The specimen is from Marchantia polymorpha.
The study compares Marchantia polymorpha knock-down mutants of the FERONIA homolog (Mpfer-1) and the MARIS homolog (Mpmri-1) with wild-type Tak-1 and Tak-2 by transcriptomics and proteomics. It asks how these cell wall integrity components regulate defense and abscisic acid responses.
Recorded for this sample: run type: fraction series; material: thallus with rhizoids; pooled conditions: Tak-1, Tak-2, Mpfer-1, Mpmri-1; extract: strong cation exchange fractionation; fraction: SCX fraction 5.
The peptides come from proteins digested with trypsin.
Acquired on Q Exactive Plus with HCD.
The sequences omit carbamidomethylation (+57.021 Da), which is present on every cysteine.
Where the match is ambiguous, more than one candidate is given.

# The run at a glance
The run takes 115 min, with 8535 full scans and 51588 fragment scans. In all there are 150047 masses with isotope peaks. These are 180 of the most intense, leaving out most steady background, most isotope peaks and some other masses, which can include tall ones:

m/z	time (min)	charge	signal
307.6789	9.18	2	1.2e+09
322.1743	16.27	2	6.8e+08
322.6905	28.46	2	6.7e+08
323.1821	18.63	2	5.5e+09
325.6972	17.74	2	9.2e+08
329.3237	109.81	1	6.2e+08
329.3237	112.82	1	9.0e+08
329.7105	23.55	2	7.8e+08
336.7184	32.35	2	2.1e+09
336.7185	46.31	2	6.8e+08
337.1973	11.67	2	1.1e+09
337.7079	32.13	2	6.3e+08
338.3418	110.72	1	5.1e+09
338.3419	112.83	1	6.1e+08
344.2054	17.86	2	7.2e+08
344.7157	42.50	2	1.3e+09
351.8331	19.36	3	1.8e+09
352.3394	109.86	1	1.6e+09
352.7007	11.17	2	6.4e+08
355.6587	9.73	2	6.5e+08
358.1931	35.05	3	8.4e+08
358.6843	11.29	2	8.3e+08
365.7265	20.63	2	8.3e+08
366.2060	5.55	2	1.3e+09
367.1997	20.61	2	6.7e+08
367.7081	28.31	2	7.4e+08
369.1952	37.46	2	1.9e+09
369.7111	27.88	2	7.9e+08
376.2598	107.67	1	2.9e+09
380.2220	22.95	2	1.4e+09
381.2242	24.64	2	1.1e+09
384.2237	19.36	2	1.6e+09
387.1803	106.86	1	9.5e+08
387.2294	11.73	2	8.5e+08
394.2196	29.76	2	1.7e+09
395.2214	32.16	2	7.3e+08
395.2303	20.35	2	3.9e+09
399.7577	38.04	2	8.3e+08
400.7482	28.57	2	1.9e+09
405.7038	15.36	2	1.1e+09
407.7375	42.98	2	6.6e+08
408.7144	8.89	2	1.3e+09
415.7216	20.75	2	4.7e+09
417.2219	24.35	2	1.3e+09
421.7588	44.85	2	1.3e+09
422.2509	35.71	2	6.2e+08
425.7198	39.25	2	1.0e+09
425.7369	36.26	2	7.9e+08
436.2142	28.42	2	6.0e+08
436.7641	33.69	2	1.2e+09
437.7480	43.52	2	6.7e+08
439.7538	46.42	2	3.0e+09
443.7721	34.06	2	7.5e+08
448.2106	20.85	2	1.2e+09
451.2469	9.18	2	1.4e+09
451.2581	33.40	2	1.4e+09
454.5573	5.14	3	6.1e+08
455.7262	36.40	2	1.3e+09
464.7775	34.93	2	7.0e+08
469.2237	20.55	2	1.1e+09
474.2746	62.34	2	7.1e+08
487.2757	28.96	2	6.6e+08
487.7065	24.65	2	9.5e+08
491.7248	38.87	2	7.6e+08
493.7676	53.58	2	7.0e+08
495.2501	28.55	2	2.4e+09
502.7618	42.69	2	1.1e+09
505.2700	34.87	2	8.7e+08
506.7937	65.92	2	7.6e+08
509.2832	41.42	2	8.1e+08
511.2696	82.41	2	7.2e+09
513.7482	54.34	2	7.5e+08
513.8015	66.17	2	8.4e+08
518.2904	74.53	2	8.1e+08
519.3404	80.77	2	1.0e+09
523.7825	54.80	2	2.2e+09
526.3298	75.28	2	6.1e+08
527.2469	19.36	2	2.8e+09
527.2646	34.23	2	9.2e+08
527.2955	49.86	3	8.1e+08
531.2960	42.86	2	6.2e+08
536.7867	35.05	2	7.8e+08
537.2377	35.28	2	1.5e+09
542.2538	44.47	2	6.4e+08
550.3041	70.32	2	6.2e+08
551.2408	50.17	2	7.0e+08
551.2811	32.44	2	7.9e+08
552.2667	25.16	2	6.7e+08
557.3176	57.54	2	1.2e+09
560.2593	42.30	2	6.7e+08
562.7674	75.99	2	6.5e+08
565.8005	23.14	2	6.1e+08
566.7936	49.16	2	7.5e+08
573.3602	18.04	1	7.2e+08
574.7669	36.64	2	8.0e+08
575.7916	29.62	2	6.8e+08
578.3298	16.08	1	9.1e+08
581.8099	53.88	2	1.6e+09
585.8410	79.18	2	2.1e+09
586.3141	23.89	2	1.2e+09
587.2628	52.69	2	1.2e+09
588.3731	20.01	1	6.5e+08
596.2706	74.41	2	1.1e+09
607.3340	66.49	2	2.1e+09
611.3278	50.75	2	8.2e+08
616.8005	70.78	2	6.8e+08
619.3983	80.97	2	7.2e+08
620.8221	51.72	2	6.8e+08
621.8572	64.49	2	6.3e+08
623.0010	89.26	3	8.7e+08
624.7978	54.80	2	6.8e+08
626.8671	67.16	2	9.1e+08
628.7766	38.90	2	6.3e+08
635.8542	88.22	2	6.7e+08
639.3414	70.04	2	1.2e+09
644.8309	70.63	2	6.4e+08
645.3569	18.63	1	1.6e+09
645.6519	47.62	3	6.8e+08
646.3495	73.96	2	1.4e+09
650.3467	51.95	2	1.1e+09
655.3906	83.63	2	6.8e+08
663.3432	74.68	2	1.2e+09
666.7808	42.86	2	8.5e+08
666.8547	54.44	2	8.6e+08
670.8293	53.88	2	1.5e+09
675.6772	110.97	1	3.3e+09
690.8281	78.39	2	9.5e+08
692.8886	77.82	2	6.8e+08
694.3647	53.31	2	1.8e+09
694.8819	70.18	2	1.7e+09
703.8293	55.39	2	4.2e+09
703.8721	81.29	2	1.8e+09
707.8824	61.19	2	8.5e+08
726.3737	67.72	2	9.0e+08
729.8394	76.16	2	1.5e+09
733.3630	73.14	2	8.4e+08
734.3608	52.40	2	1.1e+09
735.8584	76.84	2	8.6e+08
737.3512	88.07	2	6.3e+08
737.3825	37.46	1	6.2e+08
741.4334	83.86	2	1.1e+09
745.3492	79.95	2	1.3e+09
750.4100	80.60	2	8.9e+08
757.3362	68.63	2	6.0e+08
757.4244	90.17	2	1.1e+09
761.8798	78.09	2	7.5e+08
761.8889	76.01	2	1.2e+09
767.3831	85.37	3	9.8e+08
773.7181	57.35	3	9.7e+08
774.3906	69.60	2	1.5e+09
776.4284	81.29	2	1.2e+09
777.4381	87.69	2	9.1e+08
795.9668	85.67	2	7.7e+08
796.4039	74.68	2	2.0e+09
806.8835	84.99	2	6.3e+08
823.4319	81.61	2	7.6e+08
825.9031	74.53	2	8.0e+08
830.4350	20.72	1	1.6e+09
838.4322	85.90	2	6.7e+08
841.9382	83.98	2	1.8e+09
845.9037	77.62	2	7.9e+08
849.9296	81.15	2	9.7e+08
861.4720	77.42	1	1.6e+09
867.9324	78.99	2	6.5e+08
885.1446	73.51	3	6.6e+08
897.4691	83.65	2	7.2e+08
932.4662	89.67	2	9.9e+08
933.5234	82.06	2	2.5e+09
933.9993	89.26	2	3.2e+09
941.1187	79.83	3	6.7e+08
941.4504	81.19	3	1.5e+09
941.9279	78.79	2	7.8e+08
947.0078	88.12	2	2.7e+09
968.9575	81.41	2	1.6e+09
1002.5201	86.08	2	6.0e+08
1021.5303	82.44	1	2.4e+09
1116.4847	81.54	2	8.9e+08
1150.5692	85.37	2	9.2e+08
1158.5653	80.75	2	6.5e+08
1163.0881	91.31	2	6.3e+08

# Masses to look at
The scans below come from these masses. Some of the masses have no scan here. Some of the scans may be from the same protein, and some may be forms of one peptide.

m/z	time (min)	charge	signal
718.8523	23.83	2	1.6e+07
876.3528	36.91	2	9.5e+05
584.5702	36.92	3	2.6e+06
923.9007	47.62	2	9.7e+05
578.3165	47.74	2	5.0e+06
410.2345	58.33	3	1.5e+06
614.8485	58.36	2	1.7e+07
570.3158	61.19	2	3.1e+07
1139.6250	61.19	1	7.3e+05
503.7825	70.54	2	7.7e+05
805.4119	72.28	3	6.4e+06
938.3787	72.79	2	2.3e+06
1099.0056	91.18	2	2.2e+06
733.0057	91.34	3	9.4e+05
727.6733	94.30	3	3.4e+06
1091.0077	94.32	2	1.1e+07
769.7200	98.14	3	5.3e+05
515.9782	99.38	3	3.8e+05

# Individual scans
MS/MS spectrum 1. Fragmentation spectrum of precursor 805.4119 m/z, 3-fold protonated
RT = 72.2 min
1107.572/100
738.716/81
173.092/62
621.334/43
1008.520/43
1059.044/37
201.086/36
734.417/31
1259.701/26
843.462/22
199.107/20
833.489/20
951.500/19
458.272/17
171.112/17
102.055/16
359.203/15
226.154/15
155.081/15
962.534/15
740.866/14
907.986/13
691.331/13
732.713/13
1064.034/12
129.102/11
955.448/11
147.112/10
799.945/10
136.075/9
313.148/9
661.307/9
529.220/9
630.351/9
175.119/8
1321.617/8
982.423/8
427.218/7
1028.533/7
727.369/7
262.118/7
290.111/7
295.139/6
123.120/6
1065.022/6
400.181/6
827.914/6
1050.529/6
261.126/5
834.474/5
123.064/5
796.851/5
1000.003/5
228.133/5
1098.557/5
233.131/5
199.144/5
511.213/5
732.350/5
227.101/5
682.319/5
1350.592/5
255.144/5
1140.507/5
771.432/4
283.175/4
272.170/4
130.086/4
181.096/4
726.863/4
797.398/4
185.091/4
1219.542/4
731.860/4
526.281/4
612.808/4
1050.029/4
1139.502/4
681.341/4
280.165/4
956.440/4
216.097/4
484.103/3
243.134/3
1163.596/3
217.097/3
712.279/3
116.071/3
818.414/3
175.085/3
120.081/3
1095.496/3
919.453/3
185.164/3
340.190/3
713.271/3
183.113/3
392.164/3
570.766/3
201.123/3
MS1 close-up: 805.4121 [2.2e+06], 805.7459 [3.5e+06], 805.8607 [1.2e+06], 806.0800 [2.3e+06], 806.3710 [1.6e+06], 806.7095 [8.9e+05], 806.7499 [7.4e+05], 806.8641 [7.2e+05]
Proposed peptide: AEPTNSESGGPKPSIEVIYVSPR (0.99)
From: Acylamino-acid-releasing enzyme (Mp_7g15830, A0AAF6C038)
Assignments:
ion	m/z
y1	175.12
y2	272.17
y3	359.20
y4	458.27
y5	621.33
y6	734.42
y7	833.49
y8	962.53
y11	1259.70
y11++	630.35
y14++	771.43
y15++	799.95
y16++	843.46
y17++	907.99
y18++	951.50
y19++	1008.52
y20++	1059.04
y21++	1107.57
y21+++	738.72
b2	201.09
y2-NH3	255.14
y19-NH3++	1000.00
y20-H2O++	1050.03
y20-NH3++	1050.53
y21-H2O++	1098.56
b7-NH3	712.28
b14-H2O++	661.31
a2	173.09
internal GP	155.08
internal PT-CO	171.11
internal PT-H2O	181.10
internal SI-H2O	183.11
internal PS	185.09
internal PT	199.11
internal SI	201.12
internal TN	216.10
internal PK	226.15
internal EP	227.10
internal IE	243.13
internal GPK	283.18
internal PTN-H2O	295.14
internal PTN	313.15
internal PTNS	400.18
internal PSIE	427.22
internal PTNSE	529.22
Imm-E	102.06
Imm-Y	136.08

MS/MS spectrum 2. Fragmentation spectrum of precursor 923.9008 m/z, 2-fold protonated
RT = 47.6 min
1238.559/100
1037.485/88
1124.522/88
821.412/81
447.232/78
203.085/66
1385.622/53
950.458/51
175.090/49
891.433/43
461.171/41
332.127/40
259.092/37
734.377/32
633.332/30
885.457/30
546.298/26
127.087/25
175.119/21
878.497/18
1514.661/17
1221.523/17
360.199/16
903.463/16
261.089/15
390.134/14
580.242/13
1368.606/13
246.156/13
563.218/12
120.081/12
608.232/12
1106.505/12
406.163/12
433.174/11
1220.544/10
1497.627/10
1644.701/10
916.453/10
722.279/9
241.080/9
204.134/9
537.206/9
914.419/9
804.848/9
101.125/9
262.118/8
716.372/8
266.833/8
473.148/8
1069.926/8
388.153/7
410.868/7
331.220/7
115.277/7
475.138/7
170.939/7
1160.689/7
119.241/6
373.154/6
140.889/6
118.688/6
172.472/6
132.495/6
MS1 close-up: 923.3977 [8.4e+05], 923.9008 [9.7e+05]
Proposed peptide: AMEEFNSSESTSVSNAR picked at isotope +1 (0.99)
From: Ribosomal RNA-processing protein 12-like conserved domain-containing protein (Mp_1g25050, A0AAF6AU24)
Assignments:
ion	m/z
y1	175.12
y2	246.16
y3	360.20
y4	447.23
y5	546.30
y6	633.33
y7	734.38
y8	821.41
y9	950.46
y10	1037.49
y11	1124.52
y12	1238.56
y13	1385.62
y14	1514.66
b2	203.09
b3	332.13
b4	461.17
b5	608.23
b6	722.28
y7-H2O	716.37
y11-H2O	1106.51
y12-H2O	1220.54
y12-NH3	1221.52
y13-NH3	1368.61
a2	175.09
a4	433.17
a5	580.24
internal EE-H2O	241.08
internal EE	259.09
internal ME	261.09
internal FN	262.12
internal EEF-H2O	388.15
internal MEE	390.13
internal EEF	406.16
Imm-F	120.08

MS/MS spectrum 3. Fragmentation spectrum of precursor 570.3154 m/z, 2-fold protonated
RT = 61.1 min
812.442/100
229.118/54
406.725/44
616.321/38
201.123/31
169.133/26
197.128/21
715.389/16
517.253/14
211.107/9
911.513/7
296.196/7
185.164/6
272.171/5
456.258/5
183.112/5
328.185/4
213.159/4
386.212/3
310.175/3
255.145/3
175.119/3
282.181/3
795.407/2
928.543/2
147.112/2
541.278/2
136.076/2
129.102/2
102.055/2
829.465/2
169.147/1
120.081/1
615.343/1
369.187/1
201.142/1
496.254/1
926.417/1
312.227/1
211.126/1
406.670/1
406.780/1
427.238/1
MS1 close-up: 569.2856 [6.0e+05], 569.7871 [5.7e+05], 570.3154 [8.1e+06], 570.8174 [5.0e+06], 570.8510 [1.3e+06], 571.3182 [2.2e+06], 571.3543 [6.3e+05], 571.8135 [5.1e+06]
Proposed peptide: EVVPVVMNPR (0.99)
From: Acylamino-acid-releasing enzyme (Mp_7g15830, A0AAF6C038)
Assignments:
ion	m/z
y1	175.12
y2	272.17
y3	386.21
y4	517.25
y5	616.32
y6	715.39
y7	812.44
y7++	406.73
y8	911.51
y8++	456.26
b2	229.12
b3	328.19
y2-NH3	255.15
y3-NH3	369.19
b2-H2O	211.11
b3-H2O	310.18
a1	102.06
a2	201.12
internal VP-CO	169.13
internal VP	197.13
internal VVP	296.20
internal PVVM	427.24
internal PVVMN	541.28

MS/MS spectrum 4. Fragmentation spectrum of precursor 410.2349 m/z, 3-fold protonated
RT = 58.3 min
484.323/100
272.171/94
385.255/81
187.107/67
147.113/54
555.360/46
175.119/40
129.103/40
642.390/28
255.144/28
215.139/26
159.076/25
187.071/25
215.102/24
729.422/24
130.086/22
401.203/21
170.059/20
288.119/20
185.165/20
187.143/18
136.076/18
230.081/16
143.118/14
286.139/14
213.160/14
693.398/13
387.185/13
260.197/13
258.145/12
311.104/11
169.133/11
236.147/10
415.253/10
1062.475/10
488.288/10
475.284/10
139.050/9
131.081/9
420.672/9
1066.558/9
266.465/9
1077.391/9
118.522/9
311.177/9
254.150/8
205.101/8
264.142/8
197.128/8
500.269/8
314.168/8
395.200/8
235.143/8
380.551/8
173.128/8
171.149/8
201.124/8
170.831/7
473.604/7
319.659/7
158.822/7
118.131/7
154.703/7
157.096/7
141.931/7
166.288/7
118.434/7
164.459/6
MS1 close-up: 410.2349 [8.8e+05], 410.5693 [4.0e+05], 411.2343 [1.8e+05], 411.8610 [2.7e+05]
Proposed peptide: LTGEVSSAVIPR (0.99)
From: Acylamino-acid-releasing enzyme (Mp_7g15830, A0AAF6C038)
Assignments:
ion	m/z
y1	175.12
y2	272.17
y3	385.26
y4	484.32
y5	555.36
y6	642.39
y7	729.42
b2	215.14
b4	401.20
b5	500.27
y2-NH3	255.14
b2-H2O	197.13
b3-H2O	254.15
a2	187.14
internal TG-CO	131.08
internal TG	159.08
internal VI-CO	185.17
internal GE	187.07
internal VS	187.11
internal VI	213.16
internal SAV	258.15
internal GEV	286.14
internal TGE	288.12
internal TGEV	387.19

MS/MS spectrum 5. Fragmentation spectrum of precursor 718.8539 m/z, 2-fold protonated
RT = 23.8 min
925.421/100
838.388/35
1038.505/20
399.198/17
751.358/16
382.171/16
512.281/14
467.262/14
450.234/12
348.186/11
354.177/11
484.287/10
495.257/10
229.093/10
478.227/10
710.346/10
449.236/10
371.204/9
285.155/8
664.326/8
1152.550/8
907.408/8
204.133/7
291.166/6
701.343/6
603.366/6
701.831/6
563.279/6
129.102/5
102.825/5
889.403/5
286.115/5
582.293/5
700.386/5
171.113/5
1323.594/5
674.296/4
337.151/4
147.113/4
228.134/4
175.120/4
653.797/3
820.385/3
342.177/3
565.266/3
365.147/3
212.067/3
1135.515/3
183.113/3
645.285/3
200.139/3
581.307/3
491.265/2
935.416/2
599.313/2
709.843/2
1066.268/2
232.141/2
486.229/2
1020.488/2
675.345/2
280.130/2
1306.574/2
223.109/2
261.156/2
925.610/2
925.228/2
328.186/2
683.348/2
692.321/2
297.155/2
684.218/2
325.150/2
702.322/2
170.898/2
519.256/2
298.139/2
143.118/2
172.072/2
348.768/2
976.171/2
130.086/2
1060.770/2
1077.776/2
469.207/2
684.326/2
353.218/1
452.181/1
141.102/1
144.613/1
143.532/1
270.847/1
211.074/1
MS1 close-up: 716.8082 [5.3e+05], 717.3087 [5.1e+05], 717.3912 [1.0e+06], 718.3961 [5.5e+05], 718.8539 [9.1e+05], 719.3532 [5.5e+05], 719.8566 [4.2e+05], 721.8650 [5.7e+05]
Proposed peptide: LGNNLSSSTNTGSGK (0.99)
From: Acylamino-acid-releasing enzyme (Mp_7g15830, A0AAF6C038)
Assignments:
ion	m/z
y1	147.11
y2	204.13
y3	291.17
y4	348.19
y5	449.24
y6	563.28
y7	664.33
y8	751.36
y9	838.39
y10	925.42
y11	1038.51
y12	1152.55
b2	171.11
b3	285.16
b4	399.20
b5	512.28
b6	599.31
y1-H2O	129.10
y1-NH3	130.09
y9-H2O	820.39
y10-H2O	907.41
y11-H2O	1020.49
y12-NH3	1135.52
y14-NH3	1306.57
y14-NH3++	653.80
b4-NH3	382.17
b5-NH3	495.26
b6-H2O	581.31
b6-NH3	582.29
a2	143.12
a4	371.20
a5	484.29
parent-H2O++	709.84
internal GN	172.07
internal NL-CO	200.14
internal NL	228.13
internal NN	229.09
internal GNN	286.12
internal NNL	342.18

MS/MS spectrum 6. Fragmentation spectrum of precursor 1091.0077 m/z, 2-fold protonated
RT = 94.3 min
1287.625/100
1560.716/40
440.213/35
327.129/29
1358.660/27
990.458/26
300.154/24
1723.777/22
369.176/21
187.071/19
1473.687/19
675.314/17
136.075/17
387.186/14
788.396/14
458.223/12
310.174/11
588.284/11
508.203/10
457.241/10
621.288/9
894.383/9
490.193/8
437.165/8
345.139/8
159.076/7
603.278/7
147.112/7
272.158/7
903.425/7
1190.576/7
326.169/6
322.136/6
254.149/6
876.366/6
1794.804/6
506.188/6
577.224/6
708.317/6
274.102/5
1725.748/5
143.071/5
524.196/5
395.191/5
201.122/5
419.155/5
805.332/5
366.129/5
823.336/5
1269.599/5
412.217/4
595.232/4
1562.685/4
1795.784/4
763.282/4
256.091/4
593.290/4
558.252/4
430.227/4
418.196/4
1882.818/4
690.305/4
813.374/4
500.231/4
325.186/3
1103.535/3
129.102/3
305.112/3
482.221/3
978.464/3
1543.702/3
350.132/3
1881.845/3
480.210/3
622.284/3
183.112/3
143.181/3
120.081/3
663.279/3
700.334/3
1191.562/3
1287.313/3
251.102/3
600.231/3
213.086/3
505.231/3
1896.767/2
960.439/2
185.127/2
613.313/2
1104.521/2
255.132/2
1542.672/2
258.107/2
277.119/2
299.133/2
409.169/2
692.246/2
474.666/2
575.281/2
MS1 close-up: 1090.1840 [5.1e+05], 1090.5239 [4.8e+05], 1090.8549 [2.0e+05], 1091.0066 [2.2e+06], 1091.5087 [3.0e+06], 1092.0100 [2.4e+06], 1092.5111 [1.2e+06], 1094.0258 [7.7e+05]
Proposed peptide: DALSAYSDAPSISDLSMFYK (0.99)
From: Acylamino-acid-releasing enzyme (Mp_7g15830, A0AAF6C038)
Assignments:
ion	m/z
y1	147.11
y2	310.17
y3	457.24
y4	588.28
y5	675.31
y6	788.40
y7	903.43
y8	990.46
y9	1103.54
y10	1190.58
y11	1287.63
y12	1358.66
y13	1473.69
y14	1560.72
y15	1723.78
y16	1794.80
y17	1881.85
b2	187.07
b3	300.15
b4	387.19
b5	458.22
b6	621.29
b7	708.32
b8	823.34
b9	894.38
b12	1191.56
y1-H2O	129.10
y11-H2O	1269.60
y14-NH3	1543.70
b4-H2O	369.18
b5-H2O	440.21
b6-H2O	603.28
b7-H2O	690.31
b8-H2O	805.33
b9-H2O	876.37
a2	159.08
a3	272.16
a5	430.23
a6	593.29
internal LS-H2O	183.11
internal AL	185.13
internal LS	201.12
internal YS	251.10
internal SDA-H2O	256.09
internal SDA	274.10
internal SAY	322.14
internal YSD	366.13
internal SAYS	409.17
internal AYSD	437.17
internal PSISD	500.23
internal PSISDL	613.31
Imm-F	120.08
Imm-Y	136.08

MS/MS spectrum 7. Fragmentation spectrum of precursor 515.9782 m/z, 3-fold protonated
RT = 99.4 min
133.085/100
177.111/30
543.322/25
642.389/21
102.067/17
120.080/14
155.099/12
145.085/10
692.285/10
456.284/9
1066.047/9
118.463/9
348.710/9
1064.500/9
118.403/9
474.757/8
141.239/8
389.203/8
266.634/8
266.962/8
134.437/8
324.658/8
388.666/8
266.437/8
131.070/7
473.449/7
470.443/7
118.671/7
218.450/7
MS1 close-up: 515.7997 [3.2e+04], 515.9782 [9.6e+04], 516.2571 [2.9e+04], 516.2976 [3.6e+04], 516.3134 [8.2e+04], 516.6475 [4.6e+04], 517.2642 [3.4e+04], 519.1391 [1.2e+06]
Proposed peptide: unknown

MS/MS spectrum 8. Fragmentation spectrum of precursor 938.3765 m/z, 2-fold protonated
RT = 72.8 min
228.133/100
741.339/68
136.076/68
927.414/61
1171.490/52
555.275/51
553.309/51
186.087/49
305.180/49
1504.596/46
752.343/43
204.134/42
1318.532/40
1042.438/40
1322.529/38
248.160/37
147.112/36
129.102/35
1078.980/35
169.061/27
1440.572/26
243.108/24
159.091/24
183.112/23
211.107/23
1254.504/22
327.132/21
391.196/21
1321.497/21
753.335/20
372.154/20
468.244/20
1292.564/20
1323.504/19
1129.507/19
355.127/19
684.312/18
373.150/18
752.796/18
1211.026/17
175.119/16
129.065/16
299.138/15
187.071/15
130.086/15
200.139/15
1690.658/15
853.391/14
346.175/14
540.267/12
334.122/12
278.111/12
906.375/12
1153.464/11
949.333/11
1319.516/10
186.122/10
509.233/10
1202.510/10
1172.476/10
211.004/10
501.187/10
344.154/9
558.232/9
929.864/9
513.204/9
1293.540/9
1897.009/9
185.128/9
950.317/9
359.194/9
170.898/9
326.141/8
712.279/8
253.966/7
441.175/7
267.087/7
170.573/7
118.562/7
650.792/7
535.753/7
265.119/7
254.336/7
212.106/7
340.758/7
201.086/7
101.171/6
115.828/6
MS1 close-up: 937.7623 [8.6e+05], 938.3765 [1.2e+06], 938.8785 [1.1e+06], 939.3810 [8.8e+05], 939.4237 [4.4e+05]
Proposed peptide: GQGEWM[Oxidation]EDWGESYTGK (0.99)
From: Acylamino-acid-releasing enzyme (Mp_7g15830, A0AAF6C038)
Assignments:
ion	m/z
y1	147.11
y2	204.13
y3	305.18
y4	468.24
y5	555.28
y6	684.31
y7	741.34
y8	927.41
y9	1042.44
y10	1171.49
y11	1318.53
y12	1504.60
y12++	752.80
y14	1690.66
b2	186.09
b3	243.11
b4	372.15
b5	558.23
b8	949.33
b11	1321.50
y1-H2O	129.10
y1-NH3	130.09
y2-H2O	186.12
y9-NH3++	513.20
y10-H2O	1153.46
b2-NH3	169.06
b4-NH3	355.13
a4	344.15
parent-CH4SO++	906.38
parent-NH3++	929.86
internal GE	187.07
internal YT	265.12
internal WM[Oxidation]	334.12
internal GEW	373.15
Imm-Y	136.08
Imm-W	159.09

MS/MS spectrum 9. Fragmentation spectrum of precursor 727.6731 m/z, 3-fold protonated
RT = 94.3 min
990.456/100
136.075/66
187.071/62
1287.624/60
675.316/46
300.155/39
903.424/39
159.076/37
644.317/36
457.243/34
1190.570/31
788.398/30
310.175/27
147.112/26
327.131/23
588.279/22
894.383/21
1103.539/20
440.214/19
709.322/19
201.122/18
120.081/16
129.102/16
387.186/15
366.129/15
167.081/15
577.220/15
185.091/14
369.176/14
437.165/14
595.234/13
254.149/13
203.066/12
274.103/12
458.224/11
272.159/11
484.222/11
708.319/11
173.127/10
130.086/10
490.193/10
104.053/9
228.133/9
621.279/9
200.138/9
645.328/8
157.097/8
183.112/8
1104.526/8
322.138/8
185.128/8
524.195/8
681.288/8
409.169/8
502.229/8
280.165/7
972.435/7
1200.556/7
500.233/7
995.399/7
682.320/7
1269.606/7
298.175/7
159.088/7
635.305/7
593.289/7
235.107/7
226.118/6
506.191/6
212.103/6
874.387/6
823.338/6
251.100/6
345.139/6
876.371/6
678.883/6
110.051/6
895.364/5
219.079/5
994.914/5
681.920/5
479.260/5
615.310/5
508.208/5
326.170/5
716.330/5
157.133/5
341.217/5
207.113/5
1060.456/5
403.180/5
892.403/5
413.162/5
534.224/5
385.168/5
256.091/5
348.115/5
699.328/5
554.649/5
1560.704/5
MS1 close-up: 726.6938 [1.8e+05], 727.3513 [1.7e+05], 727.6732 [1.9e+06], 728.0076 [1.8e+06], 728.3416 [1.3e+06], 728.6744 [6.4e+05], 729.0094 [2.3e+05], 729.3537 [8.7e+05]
The same neutral mass as scan 6, in a different charge state and at about the same time. Shared peaks include that scan's y4, y5, y6, y7, y8, y9, y10 and y11.
Proposed peptide: DALSAYSDAPSISDLSMFYK (0.99)
From: Acylamino-acid-releasing enzyme (Mp_7g15830, A0AAF6C038)
Assignments:
ion	m/z
y1	147.11
y2	310.18
y3	457.24
y4	588.28
y5	675.32
y6	788.40
y7	903.42
y8	990.46
y9	1103.54
y10	1190.57
y11	1287.62
y11++	644.32
b2	187.07
b3	300.16
b4	387.19
b5	458.22
b6	621.28
b7	708.32
b8	823.34
b9	894.38
y1-H2O	129.10
y1-NH3	130.09
y11-H2O	1269.61
y11-H2O++	635.31
b4-H2O	369.18
b5-H2O	440.21
b9-H2O	876.37
b11-H2O	1060.46
a2	159.08
a3	272.16
a6	593.29
internal PS-CO	157.10
internal AL-CO	157.13
internal PS-H2O	167.08
internal LS-CO	173.13
internal LS-H2O	183.11
internal PS	185.09
internal AL	185.13
internal LS	201.12
internal SD	203.07
internal AY-CO	207.11
internal SM	219.08
internal AY	235.11
internal YS	251.10
internal SDA-H2O	256.09
internal SDA	274.10
internal PSI-H2O	280.17
internal PSI	298.18
internal SAY	322.14
internal YSD-H2O	348.12
internal YSD	366.13
internal SISD	403.18
internal SAYS	409.17
internal AYSD	437.17
internal PSISD	500.23
Imm-M	104.05
Imm-F	120.08
Imm-Y	136.08

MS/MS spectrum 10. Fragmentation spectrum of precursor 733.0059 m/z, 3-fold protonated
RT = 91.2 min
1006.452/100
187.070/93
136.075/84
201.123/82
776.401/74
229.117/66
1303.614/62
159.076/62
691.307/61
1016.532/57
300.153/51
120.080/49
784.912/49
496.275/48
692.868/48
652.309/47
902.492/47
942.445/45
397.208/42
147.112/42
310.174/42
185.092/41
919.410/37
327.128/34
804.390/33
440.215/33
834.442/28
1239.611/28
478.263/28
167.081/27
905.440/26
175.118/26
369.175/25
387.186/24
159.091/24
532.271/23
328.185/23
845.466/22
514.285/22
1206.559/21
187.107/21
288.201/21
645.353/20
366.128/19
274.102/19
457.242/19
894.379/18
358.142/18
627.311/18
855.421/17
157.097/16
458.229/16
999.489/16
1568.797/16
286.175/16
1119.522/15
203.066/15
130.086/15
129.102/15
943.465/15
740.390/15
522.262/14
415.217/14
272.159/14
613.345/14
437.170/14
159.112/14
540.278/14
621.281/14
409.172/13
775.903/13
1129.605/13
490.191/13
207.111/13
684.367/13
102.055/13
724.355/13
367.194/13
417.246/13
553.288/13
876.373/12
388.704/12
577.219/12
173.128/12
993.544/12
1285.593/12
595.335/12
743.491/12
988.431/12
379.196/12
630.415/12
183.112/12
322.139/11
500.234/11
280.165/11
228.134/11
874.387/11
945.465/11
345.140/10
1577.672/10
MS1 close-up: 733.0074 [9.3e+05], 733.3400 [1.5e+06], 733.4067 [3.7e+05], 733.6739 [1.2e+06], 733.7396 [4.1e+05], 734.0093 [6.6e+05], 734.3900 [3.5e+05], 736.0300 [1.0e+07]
Relative to scan 6, this peptide measures about 16.00 Da heavier. Shared peaks include that scan's b3, b4, b5, b6, b9, y1, y2 and y3. Shifted by that mass: that scan's y5 to 691.31, y6 to 804.39, y7 to 919.41, y8 to 1006.45, y9 to 1119.52.
Proposed peptide: DALSAYSDAPSISDLSM[Oxidation]FYK (0.99)
From: Acylamino-acid-releasing enzyme (Mp_7g15830, A0AAF6C038)
Assignments:
ion	m/z
y1	147.11
y2	310.17
y3	457.24
y5	691.31
y6	804.39
y7	919.41
y8	1006.45
y9	1119.52
y10	1206.56
y11	1303.61
y11++	652.31
b2	187.07
b3	300.15
b4	387.19
b5	458.23
b6	621.28
b9	894.38
y1-H2O	129.10
y1-NH3	130.09
y4-CH4SO	540.28
y5-CH4SO	627.31
y6-CH4SO	740.39
y7-CH4SO	855.42
y8-CH4SO	942.45
y8-H2O	988.43
y11-CH4SO	1239.61
y11-H2O	1285.59
b4-H2O	369.18
b5-H2O	440.22
b9-H2O	876.37
a2	159.08
a3	272.16
internal SDA	274.10
internal SAY	322.14
internal YSD	366.13
internal PSISD	500.23
Imm-F	120.08
Imm-Y	136.08

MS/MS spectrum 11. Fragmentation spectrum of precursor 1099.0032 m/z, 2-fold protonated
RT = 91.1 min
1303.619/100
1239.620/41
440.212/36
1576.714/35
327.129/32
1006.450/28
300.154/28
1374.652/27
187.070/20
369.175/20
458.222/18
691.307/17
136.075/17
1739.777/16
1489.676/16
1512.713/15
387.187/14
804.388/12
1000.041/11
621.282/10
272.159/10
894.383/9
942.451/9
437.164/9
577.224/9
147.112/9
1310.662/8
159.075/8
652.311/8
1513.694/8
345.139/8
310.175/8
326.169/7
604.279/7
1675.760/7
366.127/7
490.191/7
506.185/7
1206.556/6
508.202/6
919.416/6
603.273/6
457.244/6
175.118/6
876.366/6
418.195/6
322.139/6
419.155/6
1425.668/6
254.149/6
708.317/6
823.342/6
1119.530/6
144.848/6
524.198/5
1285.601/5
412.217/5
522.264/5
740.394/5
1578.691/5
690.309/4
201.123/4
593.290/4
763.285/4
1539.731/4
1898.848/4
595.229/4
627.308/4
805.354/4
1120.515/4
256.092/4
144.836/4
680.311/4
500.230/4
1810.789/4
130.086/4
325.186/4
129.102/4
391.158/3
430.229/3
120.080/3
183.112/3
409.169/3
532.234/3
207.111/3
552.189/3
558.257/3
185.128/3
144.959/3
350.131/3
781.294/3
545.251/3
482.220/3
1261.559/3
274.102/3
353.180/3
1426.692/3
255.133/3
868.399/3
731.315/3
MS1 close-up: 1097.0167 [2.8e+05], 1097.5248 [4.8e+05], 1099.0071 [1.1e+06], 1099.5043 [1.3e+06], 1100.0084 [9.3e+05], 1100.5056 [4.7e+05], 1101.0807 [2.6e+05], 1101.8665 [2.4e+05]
Same neutral mass as scan 10, at another charge and at about the same time. Shared peaks include that scan's y5, y6, y7, y8, y9, y10, y11 and y11++.
Proposed peptide: DALSAYSDAPSISDLSM[Oxidation]FYK (0.99)
From: Acylamino-acid-releasing enzyme (Mp_7g15830, A0AAF6C038)
Assignments:
ion	m/z
y1	147.11
y2	310.18
y3	457.24
y4	604.28
y5	691.31
y6	804.39
y7	919.42
y8	1006.45
y9	1119.53
y10	1206.56
y11	1303.62
y11++	652.31
y12	1374.65
y13	1489.68
y14	1576.71
y15	1739.78
y16	1810.79
b2	187.07
b3	300.15
b4	387.19
b5	458.22
b6	621.28
b7	708.32
b8	823.34
b9	894.38
y1-H2O	129.10
y1-NH3	130.09
y5-CH4SO	627.31
y6-CH4SO	740.39
y8-CH4SO	942.45
y11-CH4SO	1239.62
y11-H2O	1285.60
y12-CH4SO	1310.66
y14-CH4SO	1512.71
b4-H2O	369.18
b5-H2O	440.21
b6-H2O	603.27
b7-H2O	690.31
b9-H2O	876.37
a2	159.08
a3	272.16
a5	430.23
a6	593.29
internal LS-H2O	183.11
internal AL	185.13
internal LS	201.12
internal SDA-H2O	256.09
internal SDA	274.10
internal SAY	322.14
internal YSD	366.13
internal SAYS	409.17
internal AYSD	437.16
internal PSISD	500.23
Imm-F	120.08
Imm-Y	136.08

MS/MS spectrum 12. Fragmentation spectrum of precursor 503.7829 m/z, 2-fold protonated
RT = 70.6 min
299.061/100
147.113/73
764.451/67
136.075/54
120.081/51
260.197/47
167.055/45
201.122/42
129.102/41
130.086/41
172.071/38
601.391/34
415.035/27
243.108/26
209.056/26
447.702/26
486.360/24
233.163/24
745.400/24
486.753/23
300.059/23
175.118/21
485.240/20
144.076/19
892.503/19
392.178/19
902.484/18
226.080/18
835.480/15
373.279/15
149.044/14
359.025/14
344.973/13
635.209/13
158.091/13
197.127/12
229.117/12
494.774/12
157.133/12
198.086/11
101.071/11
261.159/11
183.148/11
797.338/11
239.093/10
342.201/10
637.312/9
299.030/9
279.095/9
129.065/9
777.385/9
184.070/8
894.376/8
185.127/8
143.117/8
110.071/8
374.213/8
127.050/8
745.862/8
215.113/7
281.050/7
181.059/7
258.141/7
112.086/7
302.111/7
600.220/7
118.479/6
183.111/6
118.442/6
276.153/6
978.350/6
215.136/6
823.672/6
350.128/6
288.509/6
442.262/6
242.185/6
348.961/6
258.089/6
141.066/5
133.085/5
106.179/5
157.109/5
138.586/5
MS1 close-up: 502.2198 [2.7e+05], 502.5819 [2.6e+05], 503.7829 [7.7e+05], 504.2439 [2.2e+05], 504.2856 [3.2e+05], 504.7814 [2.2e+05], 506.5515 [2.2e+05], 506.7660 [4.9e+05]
Proposed peptide: NGAYDLLIK (0.99)
From: Ribosomal RNA-processing protein 12-like conserved domain-containing protein (Mp_1g25050, A0AAF6AU24)
Assignments:
ion	m/z
y1	147.11
y2	260.20
y3	373.28
y4	486.36
y5	601.39
y6	764.45
y7	835.48
y8	892.50
b2	172.07
b3	243.11
y1-H2O	129.10
y1-NH3	130.09
y2-H2O	242.19
y6-NH3++	374.21
b3-NH3	226.08
a2	144.08
a3	215.11
parent-H2O++	494.77
internal DLL	342.20
internal YDL	392.18
Imm-Y	136.08

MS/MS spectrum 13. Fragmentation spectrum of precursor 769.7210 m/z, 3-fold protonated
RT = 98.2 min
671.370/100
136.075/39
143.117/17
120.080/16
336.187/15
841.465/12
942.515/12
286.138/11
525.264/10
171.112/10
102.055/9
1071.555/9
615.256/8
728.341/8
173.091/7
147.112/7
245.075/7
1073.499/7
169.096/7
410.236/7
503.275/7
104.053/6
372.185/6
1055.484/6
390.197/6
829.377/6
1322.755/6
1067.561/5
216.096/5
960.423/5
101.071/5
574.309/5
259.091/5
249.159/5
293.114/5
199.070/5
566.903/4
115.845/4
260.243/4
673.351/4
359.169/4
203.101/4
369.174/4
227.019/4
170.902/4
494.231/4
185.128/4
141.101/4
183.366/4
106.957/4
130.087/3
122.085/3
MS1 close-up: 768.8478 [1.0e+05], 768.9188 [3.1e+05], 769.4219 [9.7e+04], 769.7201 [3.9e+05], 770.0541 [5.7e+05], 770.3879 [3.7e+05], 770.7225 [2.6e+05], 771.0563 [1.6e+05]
Proposed peptide: GLDEEALTMLYETAVPALQDK (0.99)
From: Ribosomal RNA-processing protein 12-like conserved domain-containing protein (Mp_1g25050, A0AAF6AU24)
Assignments:
ion	m/z
y1	147.11
y3	390.20
y4	503.28
y5	574.31
y6	671.37
y6++	336.19
y8	841.47
y9	942.52
y10	1071.56
b2	171.11
b3	286.14
b6	615.26
b7	728.34
b8	829.38
b9	960.42
b10	1073.50
y1-NH3	130.09
y3-H2O	372.19
b10-H2O	1055.48
a2	143.12
internal PA-CO	141.10
internal PA	169.10
internal TA	173.09
internal AL	185.13
internal DE	245.08
internal EE	259.09
internal PALQ	410.24
internal PALQD	525.26
Imm-Q	101.07
Imm-E	102.06
Imm-M	104.05
Imm-Y	136.08

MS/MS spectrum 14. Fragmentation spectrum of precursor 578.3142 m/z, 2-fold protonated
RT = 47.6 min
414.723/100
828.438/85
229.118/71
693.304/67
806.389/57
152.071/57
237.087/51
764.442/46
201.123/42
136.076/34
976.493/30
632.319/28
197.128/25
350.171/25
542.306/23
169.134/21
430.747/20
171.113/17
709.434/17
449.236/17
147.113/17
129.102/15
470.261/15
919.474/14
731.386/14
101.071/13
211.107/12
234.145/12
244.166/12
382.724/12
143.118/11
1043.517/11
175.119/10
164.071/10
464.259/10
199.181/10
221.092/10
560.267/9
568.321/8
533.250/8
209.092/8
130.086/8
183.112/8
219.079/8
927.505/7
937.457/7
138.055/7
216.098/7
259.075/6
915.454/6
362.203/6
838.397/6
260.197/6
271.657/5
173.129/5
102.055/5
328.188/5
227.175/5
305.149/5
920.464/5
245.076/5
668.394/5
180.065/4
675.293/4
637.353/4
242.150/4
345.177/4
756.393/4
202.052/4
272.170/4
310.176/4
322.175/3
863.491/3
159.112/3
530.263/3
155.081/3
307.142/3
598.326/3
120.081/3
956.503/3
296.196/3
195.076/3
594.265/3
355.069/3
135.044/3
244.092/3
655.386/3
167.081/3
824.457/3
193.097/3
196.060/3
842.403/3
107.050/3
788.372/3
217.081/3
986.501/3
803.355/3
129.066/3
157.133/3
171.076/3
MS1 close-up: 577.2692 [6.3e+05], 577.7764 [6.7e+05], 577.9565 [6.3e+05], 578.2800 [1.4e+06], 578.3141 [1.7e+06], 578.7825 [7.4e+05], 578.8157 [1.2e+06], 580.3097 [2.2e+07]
Compared with scan 3, the neutral mass is about 16.00 Da heavier. Shared peaks include that scan's b2, b3, y1 and y2. Moved by the same mass, divided by the ion's charge: that scan's y4 to 533.25, y5 to 632.32, y6 to 731.39, y7 to 828.44, y7++ to 414.72.
Proposed peptide: EVVPVVM[Oxidation]NPR (0.99)
From: Acylamino-acid-releasing enzyme (Mp_7g15830, A0AAF6C038)
Assignments:
ion	m/z
y1	175.12
y2	272.17
y4	533.25
y5	632.32
y6	731.39
y7	828.44
y7++	414.72
y8	927.51
y8++	464.26
b2	229.12
b3	328.19
y5-CH4SO	568.32
y7-CH4SO	764.44
y7-CH4SO++	382.72
b2-H2O	211.11
b3-H2O	310.18
a1	102.06
a2	201.12
internal VVP	296.20

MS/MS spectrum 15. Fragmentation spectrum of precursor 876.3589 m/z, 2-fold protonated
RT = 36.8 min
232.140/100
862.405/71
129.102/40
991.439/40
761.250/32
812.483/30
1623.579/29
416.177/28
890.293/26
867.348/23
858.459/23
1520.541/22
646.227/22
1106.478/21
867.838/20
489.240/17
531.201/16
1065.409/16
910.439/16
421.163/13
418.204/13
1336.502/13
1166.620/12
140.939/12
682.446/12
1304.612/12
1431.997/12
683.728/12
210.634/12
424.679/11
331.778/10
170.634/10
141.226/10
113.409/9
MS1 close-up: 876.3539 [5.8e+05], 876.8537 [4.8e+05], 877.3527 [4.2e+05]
Proposed peptide: KGDDDDDEPEFAADGR (0.90)
From: Ribosomal RNA-processing protein 12-like conserved domain-containing protein (Mp_1g25050, A0AAF6AU24)
Assignments:
ion	m/z
y2	232.14
y4	418.20
y5	489.24
y8	862.41
y9	991.44
y10	1106.48
y12	1336.50
y15	1623.58
b4	416.18
b5	531.20
b6	646.23
b7	761.25
b8	890.29
b14	1520.54
parent-H2O++	867.35
parent-NH3++	867.84

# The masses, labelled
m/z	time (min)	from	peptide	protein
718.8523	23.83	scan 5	LGNNLSSSTNTGSGK	Acylamino-acid-releasing enzyme (A0AAF6C038)
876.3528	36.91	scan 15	KGDDDDDEPEFAADGR	Ribosomal RNA-processing protein 12-like conserved domain-containing protein (A0AAF6AU24)
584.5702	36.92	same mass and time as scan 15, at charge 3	KGDDDDDEPEFAADGR	Ribosomal RNA-processing protein 12-like conserved domain-containing protein (A0AAF6AU24)
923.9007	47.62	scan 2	AMEEFNSSESTSVSNAR picked at isotope +1	Ribosomal RNA-processing protein 12-like conserved domain-containing protein (A0AAF6AU24)
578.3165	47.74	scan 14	EVVPVVM[Oxidation]NPR	Acylamino-acid-releasing enzyme (A0AAF6C038)
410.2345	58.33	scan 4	LTGEVSSAVIPR	Acylamino-acid-releasing enzyme (A0AAF6C038)
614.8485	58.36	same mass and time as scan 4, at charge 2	LTGEVSSAVIPR	Acylamino-acid-releasing enzyme (A0AAF6C038)
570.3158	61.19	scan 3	EVVPVVMNPR	Acylamino-acid-releasing enzyme (A0AAF6C038)
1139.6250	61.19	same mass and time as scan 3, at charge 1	EVVPVVMNPR	Acylamino-acid-releasing enzyme (A0AAF6C038)
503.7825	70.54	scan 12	NGAYDLLIK	Ribosomal RNA-processing protein 12-like conserved domain-containing protein (A0AAF6AU24)
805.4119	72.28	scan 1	AEPTNSESGGPKPSIEVIYVSPR	Acylamino-acid-releasing enzyme (A0AAF6C038)
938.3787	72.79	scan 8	GQGEWM[Oxidation]EDWGESYTGK	Acylamino-acid-releasing enzyme (A0AAF6C038)
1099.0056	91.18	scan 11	DALSAYSDAPSISDLSM[Oxidation]FYK	Acylamino-acid-releasing enzyme (A0AAF6C038)
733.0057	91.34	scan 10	DALSAYSDAPSISDLSM[Oxidation]FYK	Acylamino-acid-releasing enzyme (A0AAF6C038)
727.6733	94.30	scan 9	DALSAYSDAPSISDLSMFYK	Acylamino-acid-releasing enzyme (A0AAF6C038)
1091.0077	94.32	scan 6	DALSAYSDAPSISDLSMFYK	Acylamino-acid-releasing enzyme (A0AAF6C038)
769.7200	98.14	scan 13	GLDEEALTMLYETAVPALQDK	Ribosomal RNA-processing protein 12-like conserved domain-containing protein (A0AAF6AU24)
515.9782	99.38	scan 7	unassigned	-

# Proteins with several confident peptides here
- Scans 1, 3, 4, 5, 6, 8, 9, 10, 11 and 14: 6 peptides of Acylamino-acid-releasing enzyme (Mp_7g15830, A0AAF6C038). These scans cover residues 306-321, 418-429, 476-485, 568-582, 619-641 and 794-813 of its 895 residues.
- Scans 2, 12, 13 and 15: 4 peptides of Ribosomal RNA-processing protein 12-like conserved domain-containing protein (Mp_1g25050, A0AAF6AU24). These scans cover residues 613-629, 746-766, 858-866 and 1136-1151 of its 1306 residues.